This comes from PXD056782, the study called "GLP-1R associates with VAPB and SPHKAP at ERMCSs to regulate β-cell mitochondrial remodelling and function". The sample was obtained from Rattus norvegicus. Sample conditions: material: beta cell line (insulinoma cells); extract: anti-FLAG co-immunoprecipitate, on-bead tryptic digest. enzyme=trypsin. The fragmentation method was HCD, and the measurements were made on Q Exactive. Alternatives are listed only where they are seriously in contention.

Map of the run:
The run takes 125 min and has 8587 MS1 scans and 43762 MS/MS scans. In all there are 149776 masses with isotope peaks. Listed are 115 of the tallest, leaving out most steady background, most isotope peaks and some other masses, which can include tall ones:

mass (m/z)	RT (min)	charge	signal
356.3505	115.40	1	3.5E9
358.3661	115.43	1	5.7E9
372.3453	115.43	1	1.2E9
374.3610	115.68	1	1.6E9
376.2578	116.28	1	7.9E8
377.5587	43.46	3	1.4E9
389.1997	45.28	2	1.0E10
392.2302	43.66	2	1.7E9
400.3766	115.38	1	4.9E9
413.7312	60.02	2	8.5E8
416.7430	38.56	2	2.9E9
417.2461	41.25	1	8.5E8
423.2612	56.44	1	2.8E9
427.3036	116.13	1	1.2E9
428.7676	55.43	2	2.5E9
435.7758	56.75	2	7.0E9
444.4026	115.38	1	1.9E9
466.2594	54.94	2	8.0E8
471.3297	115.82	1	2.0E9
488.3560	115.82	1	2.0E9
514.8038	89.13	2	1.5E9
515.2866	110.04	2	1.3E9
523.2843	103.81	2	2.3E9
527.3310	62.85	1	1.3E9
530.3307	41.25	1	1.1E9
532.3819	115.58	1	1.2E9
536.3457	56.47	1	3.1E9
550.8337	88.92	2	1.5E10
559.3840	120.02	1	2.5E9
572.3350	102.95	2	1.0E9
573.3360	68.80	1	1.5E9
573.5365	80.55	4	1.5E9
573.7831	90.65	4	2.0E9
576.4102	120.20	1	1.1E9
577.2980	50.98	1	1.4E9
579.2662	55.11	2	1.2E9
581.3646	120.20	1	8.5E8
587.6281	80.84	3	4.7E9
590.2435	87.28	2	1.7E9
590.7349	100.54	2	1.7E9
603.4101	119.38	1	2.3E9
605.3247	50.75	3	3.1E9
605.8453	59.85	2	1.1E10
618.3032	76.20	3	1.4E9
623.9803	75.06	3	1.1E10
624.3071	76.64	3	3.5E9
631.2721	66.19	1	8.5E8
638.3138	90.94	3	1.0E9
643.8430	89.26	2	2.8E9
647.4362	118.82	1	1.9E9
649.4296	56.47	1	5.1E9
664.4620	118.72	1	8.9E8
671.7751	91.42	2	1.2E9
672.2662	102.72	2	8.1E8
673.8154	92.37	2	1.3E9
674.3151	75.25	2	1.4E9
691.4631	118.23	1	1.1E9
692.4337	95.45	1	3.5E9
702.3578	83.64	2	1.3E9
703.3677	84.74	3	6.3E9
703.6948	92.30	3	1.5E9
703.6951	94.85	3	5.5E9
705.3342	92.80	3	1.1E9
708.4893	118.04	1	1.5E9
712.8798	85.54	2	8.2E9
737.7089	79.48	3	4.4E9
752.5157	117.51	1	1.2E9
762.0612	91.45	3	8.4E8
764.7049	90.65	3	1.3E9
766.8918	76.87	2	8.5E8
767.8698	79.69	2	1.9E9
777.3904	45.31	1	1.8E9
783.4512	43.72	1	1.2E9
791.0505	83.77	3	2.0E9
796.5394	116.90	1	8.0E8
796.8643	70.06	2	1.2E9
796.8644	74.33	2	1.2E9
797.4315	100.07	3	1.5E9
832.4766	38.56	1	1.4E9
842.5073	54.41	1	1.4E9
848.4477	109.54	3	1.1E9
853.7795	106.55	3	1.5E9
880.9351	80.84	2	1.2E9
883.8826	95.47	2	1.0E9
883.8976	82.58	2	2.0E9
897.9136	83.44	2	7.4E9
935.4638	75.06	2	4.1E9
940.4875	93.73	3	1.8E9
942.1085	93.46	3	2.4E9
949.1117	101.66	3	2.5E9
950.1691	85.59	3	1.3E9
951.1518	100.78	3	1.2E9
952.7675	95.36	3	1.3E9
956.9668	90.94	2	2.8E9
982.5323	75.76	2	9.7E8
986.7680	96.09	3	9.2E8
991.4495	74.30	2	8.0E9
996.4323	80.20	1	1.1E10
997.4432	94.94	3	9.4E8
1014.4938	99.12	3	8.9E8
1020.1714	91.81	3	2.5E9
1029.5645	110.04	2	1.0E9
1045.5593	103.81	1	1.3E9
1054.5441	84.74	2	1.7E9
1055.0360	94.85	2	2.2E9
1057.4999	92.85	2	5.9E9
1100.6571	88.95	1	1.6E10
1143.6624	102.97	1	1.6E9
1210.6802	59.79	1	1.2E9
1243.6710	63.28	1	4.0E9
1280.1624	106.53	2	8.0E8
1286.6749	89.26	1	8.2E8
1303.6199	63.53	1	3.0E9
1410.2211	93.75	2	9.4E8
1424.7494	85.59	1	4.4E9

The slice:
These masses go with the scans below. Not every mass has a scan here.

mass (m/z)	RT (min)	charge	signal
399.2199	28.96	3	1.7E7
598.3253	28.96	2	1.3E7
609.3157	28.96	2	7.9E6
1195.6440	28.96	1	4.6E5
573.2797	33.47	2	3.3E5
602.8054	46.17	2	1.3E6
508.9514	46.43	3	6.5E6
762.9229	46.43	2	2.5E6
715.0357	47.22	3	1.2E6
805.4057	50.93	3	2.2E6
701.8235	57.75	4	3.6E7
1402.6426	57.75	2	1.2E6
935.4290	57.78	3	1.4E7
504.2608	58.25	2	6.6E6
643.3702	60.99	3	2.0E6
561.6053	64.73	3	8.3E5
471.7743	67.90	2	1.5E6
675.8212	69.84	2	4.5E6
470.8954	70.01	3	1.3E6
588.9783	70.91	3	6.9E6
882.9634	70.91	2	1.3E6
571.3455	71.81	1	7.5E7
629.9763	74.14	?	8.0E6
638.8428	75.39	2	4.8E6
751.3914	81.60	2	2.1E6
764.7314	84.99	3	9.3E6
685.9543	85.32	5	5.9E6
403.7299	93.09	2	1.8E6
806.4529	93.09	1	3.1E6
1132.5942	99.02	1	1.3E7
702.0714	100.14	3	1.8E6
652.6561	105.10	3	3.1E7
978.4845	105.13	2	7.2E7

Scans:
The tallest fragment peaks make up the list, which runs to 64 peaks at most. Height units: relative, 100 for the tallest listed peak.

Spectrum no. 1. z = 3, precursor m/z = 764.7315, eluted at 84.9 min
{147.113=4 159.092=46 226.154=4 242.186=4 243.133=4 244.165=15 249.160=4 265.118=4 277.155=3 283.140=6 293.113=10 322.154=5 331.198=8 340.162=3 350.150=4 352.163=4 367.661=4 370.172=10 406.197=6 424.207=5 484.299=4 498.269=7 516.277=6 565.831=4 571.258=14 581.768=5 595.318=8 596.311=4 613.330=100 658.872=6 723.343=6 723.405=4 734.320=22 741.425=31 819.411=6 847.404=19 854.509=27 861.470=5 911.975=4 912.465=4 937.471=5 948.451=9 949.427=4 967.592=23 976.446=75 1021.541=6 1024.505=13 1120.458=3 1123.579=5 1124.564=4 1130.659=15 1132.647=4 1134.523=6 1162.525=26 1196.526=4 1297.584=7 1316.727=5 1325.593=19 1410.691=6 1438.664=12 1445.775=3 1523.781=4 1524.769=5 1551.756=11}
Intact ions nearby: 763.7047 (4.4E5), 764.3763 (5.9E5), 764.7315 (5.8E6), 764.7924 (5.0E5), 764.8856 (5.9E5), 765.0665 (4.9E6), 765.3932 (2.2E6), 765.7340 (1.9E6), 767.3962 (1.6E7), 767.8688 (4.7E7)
Peptide call: no peptide assigned

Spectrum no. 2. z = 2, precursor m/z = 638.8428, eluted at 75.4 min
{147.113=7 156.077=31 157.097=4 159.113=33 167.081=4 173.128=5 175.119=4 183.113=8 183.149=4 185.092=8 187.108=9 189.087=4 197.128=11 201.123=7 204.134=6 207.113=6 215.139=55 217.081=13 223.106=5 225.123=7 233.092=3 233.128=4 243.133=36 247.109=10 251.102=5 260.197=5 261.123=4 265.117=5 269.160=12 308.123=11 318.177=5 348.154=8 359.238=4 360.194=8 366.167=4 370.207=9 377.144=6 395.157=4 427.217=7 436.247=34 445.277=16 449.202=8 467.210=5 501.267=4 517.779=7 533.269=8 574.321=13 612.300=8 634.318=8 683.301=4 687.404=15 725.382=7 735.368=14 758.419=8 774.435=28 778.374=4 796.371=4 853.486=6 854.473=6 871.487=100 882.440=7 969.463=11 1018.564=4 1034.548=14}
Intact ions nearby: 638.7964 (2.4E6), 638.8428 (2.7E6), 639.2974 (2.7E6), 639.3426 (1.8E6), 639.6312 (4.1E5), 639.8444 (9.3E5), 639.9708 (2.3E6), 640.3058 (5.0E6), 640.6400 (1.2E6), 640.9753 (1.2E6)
Peptide call: ELYPSLEGQLK [99%]
Explained peaks:
147.113: y1
157.097: internal PS-28
167.081: internal PS-18
173.128: internal SL-28
183.113: internal SL-18
185.092: internal PS
201.123: internal SL
215.139: a2
225.123: b2-18
233.128: internal YP-28
243.133: b2
260.197: y2
261.123: internal YP
348.154: internal YPS
427.217: internal PSLE
436.247: y8^2+
445.277: y4
517.779: y9^2+
574.321: y5
612.300: internal PSLEGQ
687.404: y6
774.435: y7
871.487: y8
1034.548: y9

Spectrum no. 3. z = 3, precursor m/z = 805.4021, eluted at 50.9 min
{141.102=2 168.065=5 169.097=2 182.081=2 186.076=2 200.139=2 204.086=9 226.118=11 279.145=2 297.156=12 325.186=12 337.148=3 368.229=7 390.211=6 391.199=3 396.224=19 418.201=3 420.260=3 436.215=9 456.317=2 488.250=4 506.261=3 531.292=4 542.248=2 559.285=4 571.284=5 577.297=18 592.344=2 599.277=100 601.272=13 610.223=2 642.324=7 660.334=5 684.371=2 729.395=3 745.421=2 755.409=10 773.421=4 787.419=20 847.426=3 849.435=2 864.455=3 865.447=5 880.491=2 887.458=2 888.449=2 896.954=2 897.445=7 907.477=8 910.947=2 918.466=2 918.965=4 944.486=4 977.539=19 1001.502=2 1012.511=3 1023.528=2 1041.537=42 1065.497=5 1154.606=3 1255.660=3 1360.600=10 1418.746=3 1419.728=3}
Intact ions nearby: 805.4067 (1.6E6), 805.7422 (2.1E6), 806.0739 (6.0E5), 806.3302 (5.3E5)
Peptide call: none found

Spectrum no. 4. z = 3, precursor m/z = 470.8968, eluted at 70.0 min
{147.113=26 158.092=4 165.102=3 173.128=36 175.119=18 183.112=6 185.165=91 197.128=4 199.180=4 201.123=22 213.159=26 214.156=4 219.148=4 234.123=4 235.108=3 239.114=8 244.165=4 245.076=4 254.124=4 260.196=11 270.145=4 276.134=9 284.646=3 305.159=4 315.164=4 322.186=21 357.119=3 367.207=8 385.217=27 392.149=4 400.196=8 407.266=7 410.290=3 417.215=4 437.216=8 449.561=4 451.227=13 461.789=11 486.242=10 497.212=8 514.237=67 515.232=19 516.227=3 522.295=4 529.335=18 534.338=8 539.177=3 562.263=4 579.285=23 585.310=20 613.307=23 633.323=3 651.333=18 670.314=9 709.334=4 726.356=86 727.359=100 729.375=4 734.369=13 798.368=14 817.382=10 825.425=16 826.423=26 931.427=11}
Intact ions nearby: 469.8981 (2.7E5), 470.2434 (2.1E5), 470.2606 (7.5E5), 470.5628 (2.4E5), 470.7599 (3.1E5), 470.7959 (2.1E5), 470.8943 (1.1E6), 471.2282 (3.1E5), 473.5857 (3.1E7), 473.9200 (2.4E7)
Peptide call: NRENVM[Oxidation]EDFLK [90%]
Explained peaks:
147.113: y1
254.124: b2-17
260.196: y2
400.196: b3
407.266: y3
449.561: prec-64^3+
486.242: a4
497.212: b4-17
514.237: b4
522.295: y4
539.177: internal M[Oxidation]EDF
562.263: y9-17^2+
585.310: a5
613.307: b5
633.323: y5-18
651.333: y5
734.369: y6-64
798.368: y6

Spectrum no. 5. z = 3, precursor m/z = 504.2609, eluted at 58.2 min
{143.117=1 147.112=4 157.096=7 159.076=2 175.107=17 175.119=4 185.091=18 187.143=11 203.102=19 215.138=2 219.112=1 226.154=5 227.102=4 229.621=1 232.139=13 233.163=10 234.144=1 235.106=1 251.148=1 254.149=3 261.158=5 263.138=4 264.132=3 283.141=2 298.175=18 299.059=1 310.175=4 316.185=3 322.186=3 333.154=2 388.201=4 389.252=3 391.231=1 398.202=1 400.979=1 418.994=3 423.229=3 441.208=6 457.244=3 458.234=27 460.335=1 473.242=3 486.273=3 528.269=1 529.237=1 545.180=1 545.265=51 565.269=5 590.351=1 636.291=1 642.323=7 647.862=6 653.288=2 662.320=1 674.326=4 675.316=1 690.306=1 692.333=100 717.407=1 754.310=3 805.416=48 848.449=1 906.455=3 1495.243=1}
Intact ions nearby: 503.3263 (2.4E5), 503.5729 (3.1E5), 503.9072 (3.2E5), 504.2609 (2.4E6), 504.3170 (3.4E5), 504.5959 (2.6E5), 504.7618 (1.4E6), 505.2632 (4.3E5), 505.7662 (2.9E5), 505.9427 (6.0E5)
Peptide call: HLEQGPMIEQLSK as its M+1 isotope [50%]
Explained peaks:
147.112: y1
234.144: y2
251.148: b2
283.141: b5^2+
565.269: b5
662.320: b6
717.407: y6
848.449: y7
906.455: b8

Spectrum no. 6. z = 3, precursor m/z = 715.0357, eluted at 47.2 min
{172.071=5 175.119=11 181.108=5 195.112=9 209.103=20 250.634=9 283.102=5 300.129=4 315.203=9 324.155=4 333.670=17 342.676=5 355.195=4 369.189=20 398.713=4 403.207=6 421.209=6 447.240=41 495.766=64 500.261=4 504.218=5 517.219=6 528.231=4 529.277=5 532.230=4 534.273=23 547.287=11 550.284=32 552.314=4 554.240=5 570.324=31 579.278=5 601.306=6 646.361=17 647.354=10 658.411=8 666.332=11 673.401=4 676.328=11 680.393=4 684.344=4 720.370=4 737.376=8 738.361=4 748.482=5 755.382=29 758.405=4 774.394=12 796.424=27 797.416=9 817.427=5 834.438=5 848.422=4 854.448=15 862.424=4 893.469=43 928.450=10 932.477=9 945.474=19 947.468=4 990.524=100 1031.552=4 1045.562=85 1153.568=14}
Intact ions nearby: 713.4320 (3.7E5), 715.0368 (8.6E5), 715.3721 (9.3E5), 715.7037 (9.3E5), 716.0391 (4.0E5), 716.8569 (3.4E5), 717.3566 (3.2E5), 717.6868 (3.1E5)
Peptide call: HAPPPPSAVNGQPPPEPSAPAK [99%]
Explained peaks:
172.071: internal NG
181.108: a2
195.112: internal PP
209.103: b2
250.634: b5^2+
300.129: internal NGQ
315.203: y3
324.155: internal PPE
333.670: b7-18^2+
342.676: b7^2+
355.195: internal PSAV
369.189: b8-18^2+
398.713: y8^2+
403.207: b4
421.209: internal PPPE
447.240: y9^2+
495.766: y10^2+
500.261: b5
547.287: internal PPPPSA
552.314: y6-18
570.324: y6
579.278: internal PPEPSA
666.332: b7-18
684.344: b7
737.376: b8-18
755.382: b8
796.424: y8
854.448: b9
893.469: y9
990.524: y10
1153.568: b12

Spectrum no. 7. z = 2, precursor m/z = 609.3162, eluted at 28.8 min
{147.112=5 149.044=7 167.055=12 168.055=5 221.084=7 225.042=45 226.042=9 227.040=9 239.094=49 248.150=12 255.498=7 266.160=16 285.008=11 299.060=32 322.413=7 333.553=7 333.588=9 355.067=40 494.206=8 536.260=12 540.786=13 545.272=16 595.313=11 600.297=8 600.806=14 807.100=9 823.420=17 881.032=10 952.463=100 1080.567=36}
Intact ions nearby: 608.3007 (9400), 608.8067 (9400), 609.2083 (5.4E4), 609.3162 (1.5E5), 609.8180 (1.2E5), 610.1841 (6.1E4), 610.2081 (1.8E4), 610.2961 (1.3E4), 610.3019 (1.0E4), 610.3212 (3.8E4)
Peptide call: HKEVEAAQGVK and a sodium ion in place of a proton (+21.982 Da), position not fixed by the fragments [40%]
Explained peaks:
147.112: y1
248.150: b2-18
266.160: b2
536.260: b10^2+
540.786: y10^2+
600.806: prec-17^2+
823.420: y8
952.463: y9
1080.567: y10

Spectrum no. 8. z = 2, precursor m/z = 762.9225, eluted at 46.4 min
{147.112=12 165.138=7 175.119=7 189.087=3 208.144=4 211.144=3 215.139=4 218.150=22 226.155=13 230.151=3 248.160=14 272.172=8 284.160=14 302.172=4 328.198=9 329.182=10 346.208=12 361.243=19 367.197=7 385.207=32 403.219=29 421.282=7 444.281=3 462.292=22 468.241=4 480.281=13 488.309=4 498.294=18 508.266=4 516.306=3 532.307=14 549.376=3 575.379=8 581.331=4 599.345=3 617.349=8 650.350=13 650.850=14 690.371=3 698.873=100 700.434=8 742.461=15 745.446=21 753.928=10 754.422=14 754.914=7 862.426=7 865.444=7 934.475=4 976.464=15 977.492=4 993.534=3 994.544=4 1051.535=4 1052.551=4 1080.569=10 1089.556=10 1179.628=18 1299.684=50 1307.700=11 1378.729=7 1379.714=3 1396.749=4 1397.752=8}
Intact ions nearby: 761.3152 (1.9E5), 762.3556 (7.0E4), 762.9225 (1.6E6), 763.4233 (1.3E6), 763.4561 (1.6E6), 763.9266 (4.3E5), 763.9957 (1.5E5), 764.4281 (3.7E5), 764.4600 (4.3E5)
Peptide call: KPPLLNNTDSVQAK [99%]
Explained peaks:
147.112: y1
208.144: b2-18
211.144: internal PL
218.150: y2
226.155: b2
328.198: y3-18
329.182: y3-17
346.208: y3
421.282: internal PPLL
532.307: y5
549.376: b5
650.350: y12^2+
650.850: y12^2+ isotope
698.873: y13^2+
862.426: y8
976.464: y9
993.534: b9
994.544: b9 isotope
1080.569: b10
1089.556: y10
1179.628: b11
1299.684: y12
1307.700: b12
1378.729: b13
1379.714: y13-17
1396.749: y13

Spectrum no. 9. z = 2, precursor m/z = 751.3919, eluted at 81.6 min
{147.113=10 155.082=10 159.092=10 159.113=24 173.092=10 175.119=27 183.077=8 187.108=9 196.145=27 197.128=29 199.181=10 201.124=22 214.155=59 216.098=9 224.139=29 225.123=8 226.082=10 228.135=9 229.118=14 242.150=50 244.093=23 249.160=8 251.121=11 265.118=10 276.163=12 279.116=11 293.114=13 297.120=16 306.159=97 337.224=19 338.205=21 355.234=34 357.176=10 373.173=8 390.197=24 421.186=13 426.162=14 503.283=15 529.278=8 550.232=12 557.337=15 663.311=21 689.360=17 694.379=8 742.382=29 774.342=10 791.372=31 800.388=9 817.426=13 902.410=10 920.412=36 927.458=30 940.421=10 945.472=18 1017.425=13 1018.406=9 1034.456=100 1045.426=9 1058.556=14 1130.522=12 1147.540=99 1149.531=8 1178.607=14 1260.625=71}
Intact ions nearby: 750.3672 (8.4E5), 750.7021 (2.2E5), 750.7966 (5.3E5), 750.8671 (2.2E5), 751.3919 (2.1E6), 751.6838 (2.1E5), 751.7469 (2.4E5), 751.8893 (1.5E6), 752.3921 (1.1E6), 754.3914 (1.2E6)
Peptide call: QLILNEQLEDMR [90%]
Explained peaks:
175.119: y1
214.155: a2
216.098: internal NE-28
224.139: b2-18
225.123: b2-17
226.082: internal NE-18
228.135: internal LN
242.150: b2
244.093: internal NE
306.159: y2
337.224: b3-18
338.205: b3-17
355.234: b3
357.176: internal LNE
421.186: y3
550.232: y4
663.311: y5
694.379: b6-17
742.382: prec-18^2+
774.342: y6-17
791.372: y6
902.410: y7-18
920.412: y7
1017.425: y8-17
1034.456: y8
1130.522: y9-17
1147.540: y9
1178.607: b10-18
1260.625: y10
Looks chimeric with: EANELQQWINEK (2+), giving y1 147.113, y3 390.197, y4 503.283, y5 689.360, y6 817.426, y8 1058.556

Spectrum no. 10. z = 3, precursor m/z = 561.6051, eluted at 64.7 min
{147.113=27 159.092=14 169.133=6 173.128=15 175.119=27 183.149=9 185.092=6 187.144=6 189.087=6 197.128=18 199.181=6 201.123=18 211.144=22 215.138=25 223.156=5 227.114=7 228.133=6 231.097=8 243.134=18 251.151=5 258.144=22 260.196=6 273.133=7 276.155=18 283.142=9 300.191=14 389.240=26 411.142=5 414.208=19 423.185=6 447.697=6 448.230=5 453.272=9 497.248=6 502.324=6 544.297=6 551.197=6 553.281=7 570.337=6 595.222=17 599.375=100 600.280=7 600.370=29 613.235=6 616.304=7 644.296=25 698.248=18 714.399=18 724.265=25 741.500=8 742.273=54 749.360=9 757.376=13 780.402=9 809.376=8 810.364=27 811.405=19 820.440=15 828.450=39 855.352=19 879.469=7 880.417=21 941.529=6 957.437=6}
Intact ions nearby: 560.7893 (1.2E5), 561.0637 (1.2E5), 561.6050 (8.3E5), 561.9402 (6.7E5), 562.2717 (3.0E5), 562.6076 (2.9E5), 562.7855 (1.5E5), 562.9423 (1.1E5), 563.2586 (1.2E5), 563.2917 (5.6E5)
Peptide call: SRS[Phospho]TTELNDPLIEK [75%] / S[Phospho]RSTTELNDPLIEK [15%] / SRST[Phospho]TELNDPLIEK [10%]
The peaks do not settle the modification site.
Explained peaks, assuming the first:
147.113: y1
183.149: internal PL-28
211.144: internal PL
215.138: internal EL-28
227.114: b2-17
228.133: internal LN
231.097: internal TE
243.134: internal EL
258.144: y2-18
276.155: y2
300.191: y5^2+
389.240: y3
411.142: b3
414.208: b4-98
453.272: internal PLIE
502.324: y4
595.222: b5-18
599.375: y5
613.235: b5
644.296: b6-98
714.399: y6
724.265: b6-18
742.273: b6
757.376: b7-98
811.405: y7-17
828.450: y7
855.352: b7
941.529: y8

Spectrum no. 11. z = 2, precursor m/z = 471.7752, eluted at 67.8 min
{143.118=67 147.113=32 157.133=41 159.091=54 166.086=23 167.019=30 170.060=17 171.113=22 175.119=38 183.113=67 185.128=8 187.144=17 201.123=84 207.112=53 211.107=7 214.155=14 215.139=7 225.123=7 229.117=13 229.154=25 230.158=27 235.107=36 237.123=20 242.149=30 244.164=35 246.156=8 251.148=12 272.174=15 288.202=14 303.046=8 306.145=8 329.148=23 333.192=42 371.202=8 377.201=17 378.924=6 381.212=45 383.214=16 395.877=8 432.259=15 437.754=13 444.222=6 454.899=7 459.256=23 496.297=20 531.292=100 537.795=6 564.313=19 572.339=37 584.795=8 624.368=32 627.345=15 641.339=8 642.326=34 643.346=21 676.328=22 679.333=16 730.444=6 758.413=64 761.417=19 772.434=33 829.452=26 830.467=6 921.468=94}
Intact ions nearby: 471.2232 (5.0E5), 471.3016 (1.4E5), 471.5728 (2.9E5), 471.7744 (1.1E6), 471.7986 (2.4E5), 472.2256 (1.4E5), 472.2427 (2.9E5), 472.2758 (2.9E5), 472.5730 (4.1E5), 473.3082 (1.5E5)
Peptide call: GILQPTWK [95%]
Explained peaks:
143.118: a2
147.113: y1
159.091: immonium W
171.113: b2
333.192: y2
531.292: y4
641.339: y5-18
642.326: y5-17
772.434: y6

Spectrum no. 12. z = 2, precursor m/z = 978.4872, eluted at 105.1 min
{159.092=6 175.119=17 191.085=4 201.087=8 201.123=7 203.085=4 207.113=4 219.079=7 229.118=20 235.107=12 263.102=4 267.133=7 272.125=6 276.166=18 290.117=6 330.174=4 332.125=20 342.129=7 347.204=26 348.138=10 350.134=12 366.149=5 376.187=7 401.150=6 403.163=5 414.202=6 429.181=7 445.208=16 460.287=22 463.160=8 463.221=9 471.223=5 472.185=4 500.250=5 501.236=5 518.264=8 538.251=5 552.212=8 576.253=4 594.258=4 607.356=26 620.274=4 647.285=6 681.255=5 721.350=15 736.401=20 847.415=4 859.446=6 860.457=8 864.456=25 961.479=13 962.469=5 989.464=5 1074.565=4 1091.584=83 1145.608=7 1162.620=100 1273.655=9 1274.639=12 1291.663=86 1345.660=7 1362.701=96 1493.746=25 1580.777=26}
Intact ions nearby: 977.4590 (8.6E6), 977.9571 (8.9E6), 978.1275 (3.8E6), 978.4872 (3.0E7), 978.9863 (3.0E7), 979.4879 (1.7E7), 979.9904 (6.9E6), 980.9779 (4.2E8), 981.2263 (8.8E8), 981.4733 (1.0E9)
Peptide call: LDFSMAEALNQEFLATR [90%]
Explained peaks:
175.119: y1
191.085: internal SM-28
201.087: internal AE
201.123: a2
203.085: internal MA
207.113: internal FS-28
219.079: internal SM
229.118: b2
235.107: internal FS
263.102: internal DF
272.125: internal AEA
276.166: y2
290.117: internal SMA
330.174: y3-17
332.125: internal MAE
347.204: y3
348.138: internal FSM-18
350.134: internal DFS
366.149: internal FSM
376.187: b3
403.163: internal MAEA
445.208: b4-18
460.287: y4
463.221: b4
518.264: internal QEFL
576.253: b5-18
594.258: b5
607.356: y5
647.285: b6-18
736.401: y6
864.456: y7
961.479: y8-17
1074.565: y9-17
1091.584: y9
1162.620: y10
1273.655: y11-18
1274.639: y11-17
1291.663: y11
1362.701: y12
1493.746: y13
1580.777: y14

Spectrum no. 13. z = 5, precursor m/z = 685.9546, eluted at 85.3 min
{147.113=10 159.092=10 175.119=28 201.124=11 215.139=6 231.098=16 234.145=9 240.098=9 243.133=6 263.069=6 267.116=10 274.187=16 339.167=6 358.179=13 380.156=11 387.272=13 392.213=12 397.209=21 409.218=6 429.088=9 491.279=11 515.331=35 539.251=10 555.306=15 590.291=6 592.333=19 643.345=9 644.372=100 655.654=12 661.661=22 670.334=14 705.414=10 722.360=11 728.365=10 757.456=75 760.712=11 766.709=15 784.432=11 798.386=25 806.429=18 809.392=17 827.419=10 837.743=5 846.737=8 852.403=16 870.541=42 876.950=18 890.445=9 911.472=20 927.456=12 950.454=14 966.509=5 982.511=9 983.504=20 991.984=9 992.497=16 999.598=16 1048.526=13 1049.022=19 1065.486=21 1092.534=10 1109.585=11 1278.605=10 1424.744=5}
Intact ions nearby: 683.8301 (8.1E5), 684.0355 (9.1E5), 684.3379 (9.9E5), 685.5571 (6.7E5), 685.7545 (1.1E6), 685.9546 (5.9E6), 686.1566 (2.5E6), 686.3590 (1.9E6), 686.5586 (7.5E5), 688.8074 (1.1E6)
Peptide call: KTDKPRPEDKDDLDVTELSNEELLEQLVR as its M+1 isotope [80%] / KTDKPRPEDKDDLDVTELSN[Deamidated]EELLEQLVR [15%]
Either deamidation, or the instrument picked a heavier isotope.
Explained peaks, assuming the first:
175.119: y1
201.124: internal VT
215.139: internal EL-28
231.098: internal TE
243.133: internal EL
274.187: y2
387.272: y3
515.331: y4
644.372: y5
661.661: b17^3+
728.365: b19^3+
757.456: y6
809.392: b21^3+
827.419: b14^2+
852.403: b22^3+
870.541: y7
876.950: b15^2+
927.456: b16^2+
991.984: b17^2+
999.598: y8
1048.526: b18^2+
1049.022: b18^2+ isotope

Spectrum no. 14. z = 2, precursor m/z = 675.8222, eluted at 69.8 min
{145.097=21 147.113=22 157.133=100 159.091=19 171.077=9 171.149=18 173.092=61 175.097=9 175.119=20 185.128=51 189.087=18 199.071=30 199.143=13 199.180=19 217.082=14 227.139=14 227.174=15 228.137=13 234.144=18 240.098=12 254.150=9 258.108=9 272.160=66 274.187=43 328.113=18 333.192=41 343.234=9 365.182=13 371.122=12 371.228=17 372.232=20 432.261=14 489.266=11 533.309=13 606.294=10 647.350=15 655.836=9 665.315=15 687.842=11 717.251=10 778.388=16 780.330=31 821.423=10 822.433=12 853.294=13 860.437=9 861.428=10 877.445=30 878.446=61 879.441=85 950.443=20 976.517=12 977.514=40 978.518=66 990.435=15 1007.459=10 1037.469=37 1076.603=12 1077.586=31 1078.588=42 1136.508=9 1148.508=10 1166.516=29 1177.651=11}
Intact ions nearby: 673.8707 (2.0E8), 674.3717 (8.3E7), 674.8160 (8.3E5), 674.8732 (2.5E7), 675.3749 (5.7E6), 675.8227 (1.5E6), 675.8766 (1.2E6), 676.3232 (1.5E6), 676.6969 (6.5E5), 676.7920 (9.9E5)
Peptide call: ALESGDMNTVWK [99%]
Explained peaks:
147.113: y1
157.133: a2
159.091: immonium W
185.128: b2
333.192: y2
432.261: y3
533.309: y4
647.350: y5
778.388: y6
950.443: y8
1037.469: y9
1148.508: y10-18
1166.516: y10

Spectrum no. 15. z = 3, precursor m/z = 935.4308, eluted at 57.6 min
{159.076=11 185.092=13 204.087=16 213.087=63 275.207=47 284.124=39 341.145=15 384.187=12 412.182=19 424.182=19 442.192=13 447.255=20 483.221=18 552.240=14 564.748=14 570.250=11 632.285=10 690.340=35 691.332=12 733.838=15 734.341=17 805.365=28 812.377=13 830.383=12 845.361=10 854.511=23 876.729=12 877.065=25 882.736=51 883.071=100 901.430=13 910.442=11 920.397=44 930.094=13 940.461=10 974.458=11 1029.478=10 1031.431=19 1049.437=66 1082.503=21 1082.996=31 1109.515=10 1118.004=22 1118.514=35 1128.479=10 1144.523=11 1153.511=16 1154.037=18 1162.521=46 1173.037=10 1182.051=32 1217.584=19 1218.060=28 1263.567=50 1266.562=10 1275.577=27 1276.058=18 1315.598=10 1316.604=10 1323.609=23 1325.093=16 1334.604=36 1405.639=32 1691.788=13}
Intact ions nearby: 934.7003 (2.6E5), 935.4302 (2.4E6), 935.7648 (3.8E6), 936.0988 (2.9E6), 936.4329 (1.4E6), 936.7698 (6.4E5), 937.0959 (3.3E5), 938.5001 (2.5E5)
Peptide call: GTPDAGAASEEKGDIAATLEDDNEGDKK [99%]
Explained peaks:
159.076: b2
185.092: internal PD-28
213.087: internal PD
275.207: y2
284.124: internal PDA
341.145: internal PDAG
412.182: internal PDAGA
424.182: b5-18
442.192: b5
447.255: y4
483.221: internal PDAGAA
552.240: b7-18
570.250: b7
632.285: y11^2+
690.340: y6
805.365: y7
882.736: y26^3+
883.071: y26^3+ isotope
901.430: y17-17^2+
920.397: y8
974.458: y18^2+
1031.431: y9-18
1049.437: y9
1082.503: y20^2+
1082.996: y20^2+ isotope
1118.004: y21^2+
1118.514: y21^2+ isotope
1153.511: b13-18
1162.521: y10
1173.037: y23-18^2+
1182.051: y23^2+
1263.567: y11
1266.562: y25-17^2+
1316.604: y12-18
1323.609: y26^2+
1334.604: y12
1405.639: y13

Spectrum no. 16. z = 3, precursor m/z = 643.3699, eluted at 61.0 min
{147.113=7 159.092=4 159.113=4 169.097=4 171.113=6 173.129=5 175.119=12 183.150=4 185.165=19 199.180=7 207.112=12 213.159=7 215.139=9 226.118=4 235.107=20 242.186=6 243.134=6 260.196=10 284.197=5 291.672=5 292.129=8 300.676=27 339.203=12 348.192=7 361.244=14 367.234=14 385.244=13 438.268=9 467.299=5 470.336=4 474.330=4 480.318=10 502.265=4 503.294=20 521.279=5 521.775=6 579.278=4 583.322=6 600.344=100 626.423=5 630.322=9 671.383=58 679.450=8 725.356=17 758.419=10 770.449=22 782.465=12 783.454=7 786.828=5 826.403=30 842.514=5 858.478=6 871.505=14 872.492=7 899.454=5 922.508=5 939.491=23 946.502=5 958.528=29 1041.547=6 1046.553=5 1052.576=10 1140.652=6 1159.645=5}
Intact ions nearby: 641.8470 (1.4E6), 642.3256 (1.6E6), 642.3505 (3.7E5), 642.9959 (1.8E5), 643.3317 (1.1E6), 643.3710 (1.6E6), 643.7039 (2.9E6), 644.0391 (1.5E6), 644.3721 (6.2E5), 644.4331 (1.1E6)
Peptide call: VIKPLQYQSTVAPGTVAR [99%]
Explained peaks:
169.097: internal AP
171.113: internal VA
175.119: y1
185.165: a2
213.159: b2
226.118: internal APG
242.186: internal IK
291.672: y6-18^2+
292.129: internal QY
300.676: y6^2+
339.203: internal PLQ
467.299: internal KPLQ
502.265: internal PLQY
503.294: y5
583.322: y6-17
600.344: y6
630.322: internal PLQYQ
671.383: y7
679.450: b6
770.449: y8
842.514: b7
858.478: y16^2+
871.505: y9
958.528: y10
1140.652: b10-18

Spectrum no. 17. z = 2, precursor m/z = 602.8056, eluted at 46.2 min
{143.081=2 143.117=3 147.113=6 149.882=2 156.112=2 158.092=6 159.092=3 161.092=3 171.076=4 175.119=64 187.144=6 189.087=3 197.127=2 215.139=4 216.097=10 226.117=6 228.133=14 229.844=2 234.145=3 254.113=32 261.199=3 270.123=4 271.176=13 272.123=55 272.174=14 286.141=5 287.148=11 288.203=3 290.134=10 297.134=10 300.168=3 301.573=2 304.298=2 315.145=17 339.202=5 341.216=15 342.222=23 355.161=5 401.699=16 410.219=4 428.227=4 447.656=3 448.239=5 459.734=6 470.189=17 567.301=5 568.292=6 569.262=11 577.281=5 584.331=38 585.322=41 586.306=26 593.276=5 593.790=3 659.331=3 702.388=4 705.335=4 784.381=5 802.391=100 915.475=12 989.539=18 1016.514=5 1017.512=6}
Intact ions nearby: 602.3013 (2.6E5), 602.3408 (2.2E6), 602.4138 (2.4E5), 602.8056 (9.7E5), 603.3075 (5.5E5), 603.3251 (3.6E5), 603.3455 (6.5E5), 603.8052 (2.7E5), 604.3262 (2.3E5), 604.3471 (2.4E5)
Peptide call: STTLPQEDVSK [99%]
Explained peaks:
147.113: y1
161.092: a2
171.076: b2-18
189.087: b2
234.145: y2
272.123: b3-18
290.134: b3
339.202: internal LPQ
355.161: internal PQE
401.699: y7^2+
448.239: y4
470.189: internal PQED
577.281: y5
705.335: y6
784.381: y7-18
802.391: y7
915.475: y8
1016.514: y9
1017.512: y9 isotope

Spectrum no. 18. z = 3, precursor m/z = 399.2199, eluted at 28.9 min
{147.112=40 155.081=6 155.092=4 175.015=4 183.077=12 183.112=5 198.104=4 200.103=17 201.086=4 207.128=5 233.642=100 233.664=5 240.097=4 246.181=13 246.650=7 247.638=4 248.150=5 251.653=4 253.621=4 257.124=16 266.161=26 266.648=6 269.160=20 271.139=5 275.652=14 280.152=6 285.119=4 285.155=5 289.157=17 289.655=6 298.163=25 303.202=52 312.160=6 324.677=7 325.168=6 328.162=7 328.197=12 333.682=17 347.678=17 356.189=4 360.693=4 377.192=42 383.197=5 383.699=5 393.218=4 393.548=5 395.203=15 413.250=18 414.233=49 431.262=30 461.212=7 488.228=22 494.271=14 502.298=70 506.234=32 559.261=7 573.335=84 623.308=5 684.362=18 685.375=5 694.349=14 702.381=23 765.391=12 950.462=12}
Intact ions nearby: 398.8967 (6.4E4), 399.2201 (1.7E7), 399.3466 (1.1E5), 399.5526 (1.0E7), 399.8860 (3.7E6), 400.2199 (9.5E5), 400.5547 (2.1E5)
Peptide call: HKEVEAAQGVK [99%]
Explained peaks:
147.112: y1
183.077: internal EA-18
198.104: b3^2+
200.103: internal AQ
201.086: internal EA
246.181: y2
247.638: b4^2+
248.150: b2-18
251.653: y5^2+
257.124: internal AQG
266.161: b2
271.139: internal AAQ
285.155: internal QGV
303.202: y3
312.160: b5^2+
328.162: internal AAQG
347.678: b6^2+
356.189: internal AQGV
377.192: b3-18
383.197: b7^2+
393.218: prec-18^3+
393.548: prec-17^3+
395.203: b3
413.250: y4-18
414.233: y4-17
431.262: y4
494.271: b4
502.298: y5
573.335: y6
623.308: b5
684.362: y7-18
694.349: b6
702.381: y7
765.391: b7
950.462: b9

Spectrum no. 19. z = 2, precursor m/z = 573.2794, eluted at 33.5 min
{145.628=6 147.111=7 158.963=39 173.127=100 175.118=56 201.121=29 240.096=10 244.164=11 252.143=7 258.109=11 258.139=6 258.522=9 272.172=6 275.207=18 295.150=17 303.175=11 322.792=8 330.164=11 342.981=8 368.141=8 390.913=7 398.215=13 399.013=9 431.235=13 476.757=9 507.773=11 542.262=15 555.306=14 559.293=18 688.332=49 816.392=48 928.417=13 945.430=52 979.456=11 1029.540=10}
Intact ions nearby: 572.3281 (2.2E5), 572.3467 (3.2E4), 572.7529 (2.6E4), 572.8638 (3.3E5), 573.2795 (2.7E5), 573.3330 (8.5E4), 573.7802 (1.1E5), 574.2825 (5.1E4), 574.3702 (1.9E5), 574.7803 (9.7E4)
Peptide call: SLEQEQQQR [99%]
Explained peaks:
173.127: a2
175.118: y1
201.121: b2
240.096: internal EQ-18
258.109: internal EQ
303.175: y2
330.164: b3
431.235: y3
542.262: y4-17
559.293: y4
688.332: y5
816.392: y6
945.430: y7

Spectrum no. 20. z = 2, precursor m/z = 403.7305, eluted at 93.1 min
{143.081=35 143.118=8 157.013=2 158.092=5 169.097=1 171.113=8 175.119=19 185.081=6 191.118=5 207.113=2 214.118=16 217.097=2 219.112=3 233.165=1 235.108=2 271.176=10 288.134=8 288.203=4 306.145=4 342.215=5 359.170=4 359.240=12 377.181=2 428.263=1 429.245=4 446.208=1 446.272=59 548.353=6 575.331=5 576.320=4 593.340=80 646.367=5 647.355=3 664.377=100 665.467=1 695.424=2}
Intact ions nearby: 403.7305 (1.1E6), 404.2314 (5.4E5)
Peptide call: [Carbamyl]-VAFSALR [85%]
Explained peaks:
143.081: b1
158.092: y1-17
175.119: y1
191.118: internal AF-28
207.113: internal FS-28
214.118: b2
217.097: internal FS-18
219.112: internal AF
235.108: internal FS
271.176: y2-17
288.134: internal AFS-18
288.203: y2
306.145: internal AFS
342.215: y3-17
359.240: y3
377.181: internal AFSA
428.263: y4-18
429.245: y4-17
446.272: y4
575.331: y5-18
593.340: y5
646.367: y6-18
647.355: y6-17
664.377: y6

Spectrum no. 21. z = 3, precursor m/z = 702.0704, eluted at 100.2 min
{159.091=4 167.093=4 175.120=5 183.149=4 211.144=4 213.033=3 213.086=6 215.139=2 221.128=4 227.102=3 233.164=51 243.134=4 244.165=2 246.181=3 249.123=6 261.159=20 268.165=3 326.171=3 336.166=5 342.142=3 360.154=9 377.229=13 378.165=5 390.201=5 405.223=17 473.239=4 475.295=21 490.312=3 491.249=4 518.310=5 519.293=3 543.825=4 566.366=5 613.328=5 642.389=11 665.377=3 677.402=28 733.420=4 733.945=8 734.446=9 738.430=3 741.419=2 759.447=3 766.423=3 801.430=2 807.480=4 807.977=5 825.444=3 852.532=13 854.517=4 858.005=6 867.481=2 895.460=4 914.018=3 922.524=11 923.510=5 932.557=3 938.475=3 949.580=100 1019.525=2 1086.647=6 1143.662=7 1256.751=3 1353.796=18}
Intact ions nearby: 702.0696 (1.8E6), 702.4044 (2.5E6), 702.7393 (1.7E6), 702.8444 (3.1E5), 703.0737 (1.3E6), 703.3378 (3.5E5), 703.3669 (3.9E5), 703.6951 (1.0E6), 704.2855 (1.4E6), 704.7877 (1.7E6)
Peptide call: FLETFLPLGHPPLPGSLLR [99%]
Explained peaks:
175.120: y1
183.149: internal LP-28
211.144: internal LP
215.139: internal LE-28
221.128: internal TF-28
233.164: a2
243.134: internal LE
249.123: internal TF
261.159: b2
268.165: internal PLG
360.154: internal ETF-18
378.165: internal ETF
390.201: b3
405.223: internal PLGH
473.239: b4-18
475.295: y9^2+
491.249: b4
543.825: y10^2+
642.389: y6
677.402: y13^2+
733.945: y14^2+
734.446: y14^2+ isotope
807.480: y15^2+
807.977: y15^2+ isotope
852.532: y8
858.005: y16^2+
914.018: y17-17^2+
922.524: y17^2+
932.557: y9-17
949.580: y9
1086.647: y10
1143.662: y11
1256.751: y12
1353.796: y13

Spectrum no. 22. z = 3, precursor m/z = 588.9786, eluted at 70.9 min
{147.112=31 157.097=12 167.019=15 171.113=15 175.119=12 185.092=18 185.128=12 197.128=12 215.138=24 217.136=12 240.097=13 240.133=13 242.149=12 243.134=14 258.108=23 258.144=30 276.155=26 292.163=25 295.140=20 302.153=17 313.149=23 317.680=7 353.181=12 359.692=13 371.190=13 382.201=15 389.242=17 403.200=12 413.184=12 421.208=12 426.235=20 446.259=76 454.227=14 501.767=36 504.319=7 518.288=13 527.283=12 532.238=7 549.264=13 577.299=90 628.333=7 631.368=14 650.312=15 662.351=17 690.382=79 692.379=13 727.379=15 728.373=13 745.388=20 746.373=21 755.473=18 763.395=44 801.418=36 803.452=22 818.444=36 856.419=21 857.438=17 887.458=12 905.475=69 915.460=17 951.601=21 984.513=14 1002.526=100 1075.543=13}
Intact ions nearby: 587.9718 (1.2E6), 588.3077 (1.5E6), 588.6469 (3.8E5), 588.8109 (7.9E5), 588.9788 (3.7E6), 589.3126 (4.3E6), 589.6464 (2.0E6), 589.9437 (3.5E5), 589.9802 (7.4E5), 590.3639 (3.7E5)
Peptide call: YKEQLTPSQLMGLEK [99%]
Explained peaks:
147.112: y1
157.097: internal PS-28
171.113: internal GL
185.092: internal PS
197.128: internal LT-18
215.138: internal LT
240.097: internal EQ-18
242.149: internal QL
243.134: internal LE
258.108: internal EQ
258.144: y2-18
276.155: y2
292.163: b2
295.140: internal PSQ-18
302.153: internal LMG
313.149: internal PSQ
353.181: internal EQL-18
371.190: internal EQL
382.201: b6^2+
389.242: y3
403.200: b3-18
421.208: b3
426.235: internal PSQL
446.259: y4
501.767: y9^2+
532.238: b4-17
549.264: b4
577.299: y5
662.351: b5
690.382: y6
728.373: y13-18^2+
745.388: b13^2+
746.373: b6-17
763.395: b6
818.444: y7
887.458: y8-18
905.475: y8
984.513: y9-18
1002.526: y9
1075.543: b9

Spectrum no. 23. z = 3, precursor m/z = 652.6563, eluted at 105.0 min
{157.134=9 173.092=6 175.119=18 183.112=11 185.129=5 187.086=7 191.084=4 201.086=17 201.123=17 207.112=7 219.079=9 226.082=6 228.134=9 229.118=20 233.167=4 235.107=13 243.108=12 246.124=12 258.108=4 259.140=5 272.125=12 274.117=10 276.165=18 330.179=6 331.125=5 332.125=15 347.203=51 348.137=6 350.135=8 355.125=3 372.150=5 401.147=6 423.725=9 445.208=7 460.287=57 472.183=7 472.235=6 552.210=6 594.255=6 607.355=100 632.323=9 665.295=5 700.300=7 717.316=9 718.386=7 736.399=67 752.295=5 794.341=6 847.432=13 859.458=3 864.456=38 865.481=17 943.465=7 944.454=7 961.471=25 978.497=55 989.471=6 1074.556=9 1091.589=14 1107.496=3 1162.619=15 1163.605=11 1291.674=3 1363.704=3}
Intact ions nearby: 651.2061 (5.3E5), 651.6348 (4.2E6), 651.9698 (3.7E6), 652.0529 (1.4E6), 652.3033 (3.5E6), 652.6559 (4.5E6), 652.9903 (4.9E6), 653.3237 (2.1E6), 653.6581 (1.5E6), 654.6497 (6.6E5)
Same neutral mass as scan 12, in a different charge state and at about the same time. The peaks in common include scan 12's y3, y4, y5, y6, y7, y9, y10 and y11.
Peptide call: LDFSMAEALNQEFLATR [99%]
Explained peaks:
157.134: internal AL-28
173.092: internal AT
175.119: y1
185.129: internal AL
191.084: internal SM-28
201.086: internal AE
201.123: a2
207.112: internal FS-28
219.079: internal SM
228.134: internal LN
229.118: b2
235.107: internal FS
243.108: internal NQ
258.108: internal QE
259.140: y2-17
272.125: internal AEA
276.165: y2
330.179: y3-17
332.125: internal MAE
347.203: y3
350.135: internal DFS
372.150: internal NQE
423.725: y7-18^2+
445.208: b4-18
460.287: y4
594.255: b5
607.355: y5
665.295: b6
718.386: y6-18
736.399: y6
794.341: b7
847.432: y7-17
864.456: y7
961.471: y8-17
978.497: y8
1074.556: y9-17
1091.589: y9
1162.619: y10
1291.674: y11

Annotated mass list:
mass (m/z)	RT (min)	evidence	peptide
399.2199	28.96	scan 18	HKEVEAAQGVK
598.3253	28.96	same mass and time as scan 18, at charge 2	HKEVEAAQGVK
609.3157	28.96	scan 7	HKEVEAAQGVK + a sodium ion in place of a proton (+21.982 Da) (site open) (only a guess)
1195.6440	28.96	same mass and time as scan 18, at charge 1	HKEVEAAQGVK
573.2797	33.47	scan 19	SLEQEQQQR
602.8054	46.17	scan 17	STTLPQEDVSK
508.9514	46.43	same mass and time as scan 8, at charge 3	KPPLLNNTDSVQAK
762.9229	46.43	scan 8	KPPLLNNTDSVQAK
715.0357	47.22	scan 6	HAPPPPSAVNGQPPPEPSAPAK
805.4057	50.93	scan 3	no label
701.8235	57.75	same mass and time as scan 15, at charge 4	GTPDAGAASEEKGDIAATLEDDNEGDKK
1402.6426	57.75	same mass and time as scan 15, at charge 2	GTPDAGAASEEKGDIAATLEDDNEGDKK
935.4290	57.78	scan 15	GTPDAGAASEEKGDIAATLEDDNEGDKK
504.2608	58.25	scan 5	HLEQGPMIEQLSK as its M+1 isotope (uncertain)
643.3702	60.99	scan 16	VIKPLQYQSTVAPGTVAR
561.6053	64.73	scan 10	SRS[Phospho]TTELNDPLIEK (site uncertain)
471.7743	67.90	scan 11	GILQPTWK
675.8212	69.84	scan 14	ALESGDMNTVWK
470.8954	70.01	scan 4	NRENVM[Oxidation]EDFLK
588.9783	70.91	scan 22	YKEQLTPSQLMGLEK
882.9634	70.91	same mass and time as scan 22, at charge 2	YKEQLTPSQLMGLEK
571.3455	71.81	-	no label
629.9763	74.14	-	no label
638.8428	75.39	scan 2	ELYPSLEGQLK
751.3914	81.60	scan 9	QLILNEQLEDMR
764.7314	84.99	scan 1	no label
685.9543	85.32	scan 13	KTDKPRPEDKDDLDVTELSNEELLEQLVR as its M+1 isotope (uncertain)
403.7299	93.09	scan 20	[Carbamyl]-VAFSALR
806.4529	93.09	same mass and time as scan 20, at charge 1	[Carbamyl]-VAFSALR
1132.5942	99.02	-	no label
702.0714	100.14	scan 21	FLETFLPLGHPPLPGSLLR
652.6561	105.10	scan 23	LDFSMAEALNQEFLATR
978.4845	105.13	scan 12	LDFSMAEALNQEFLATR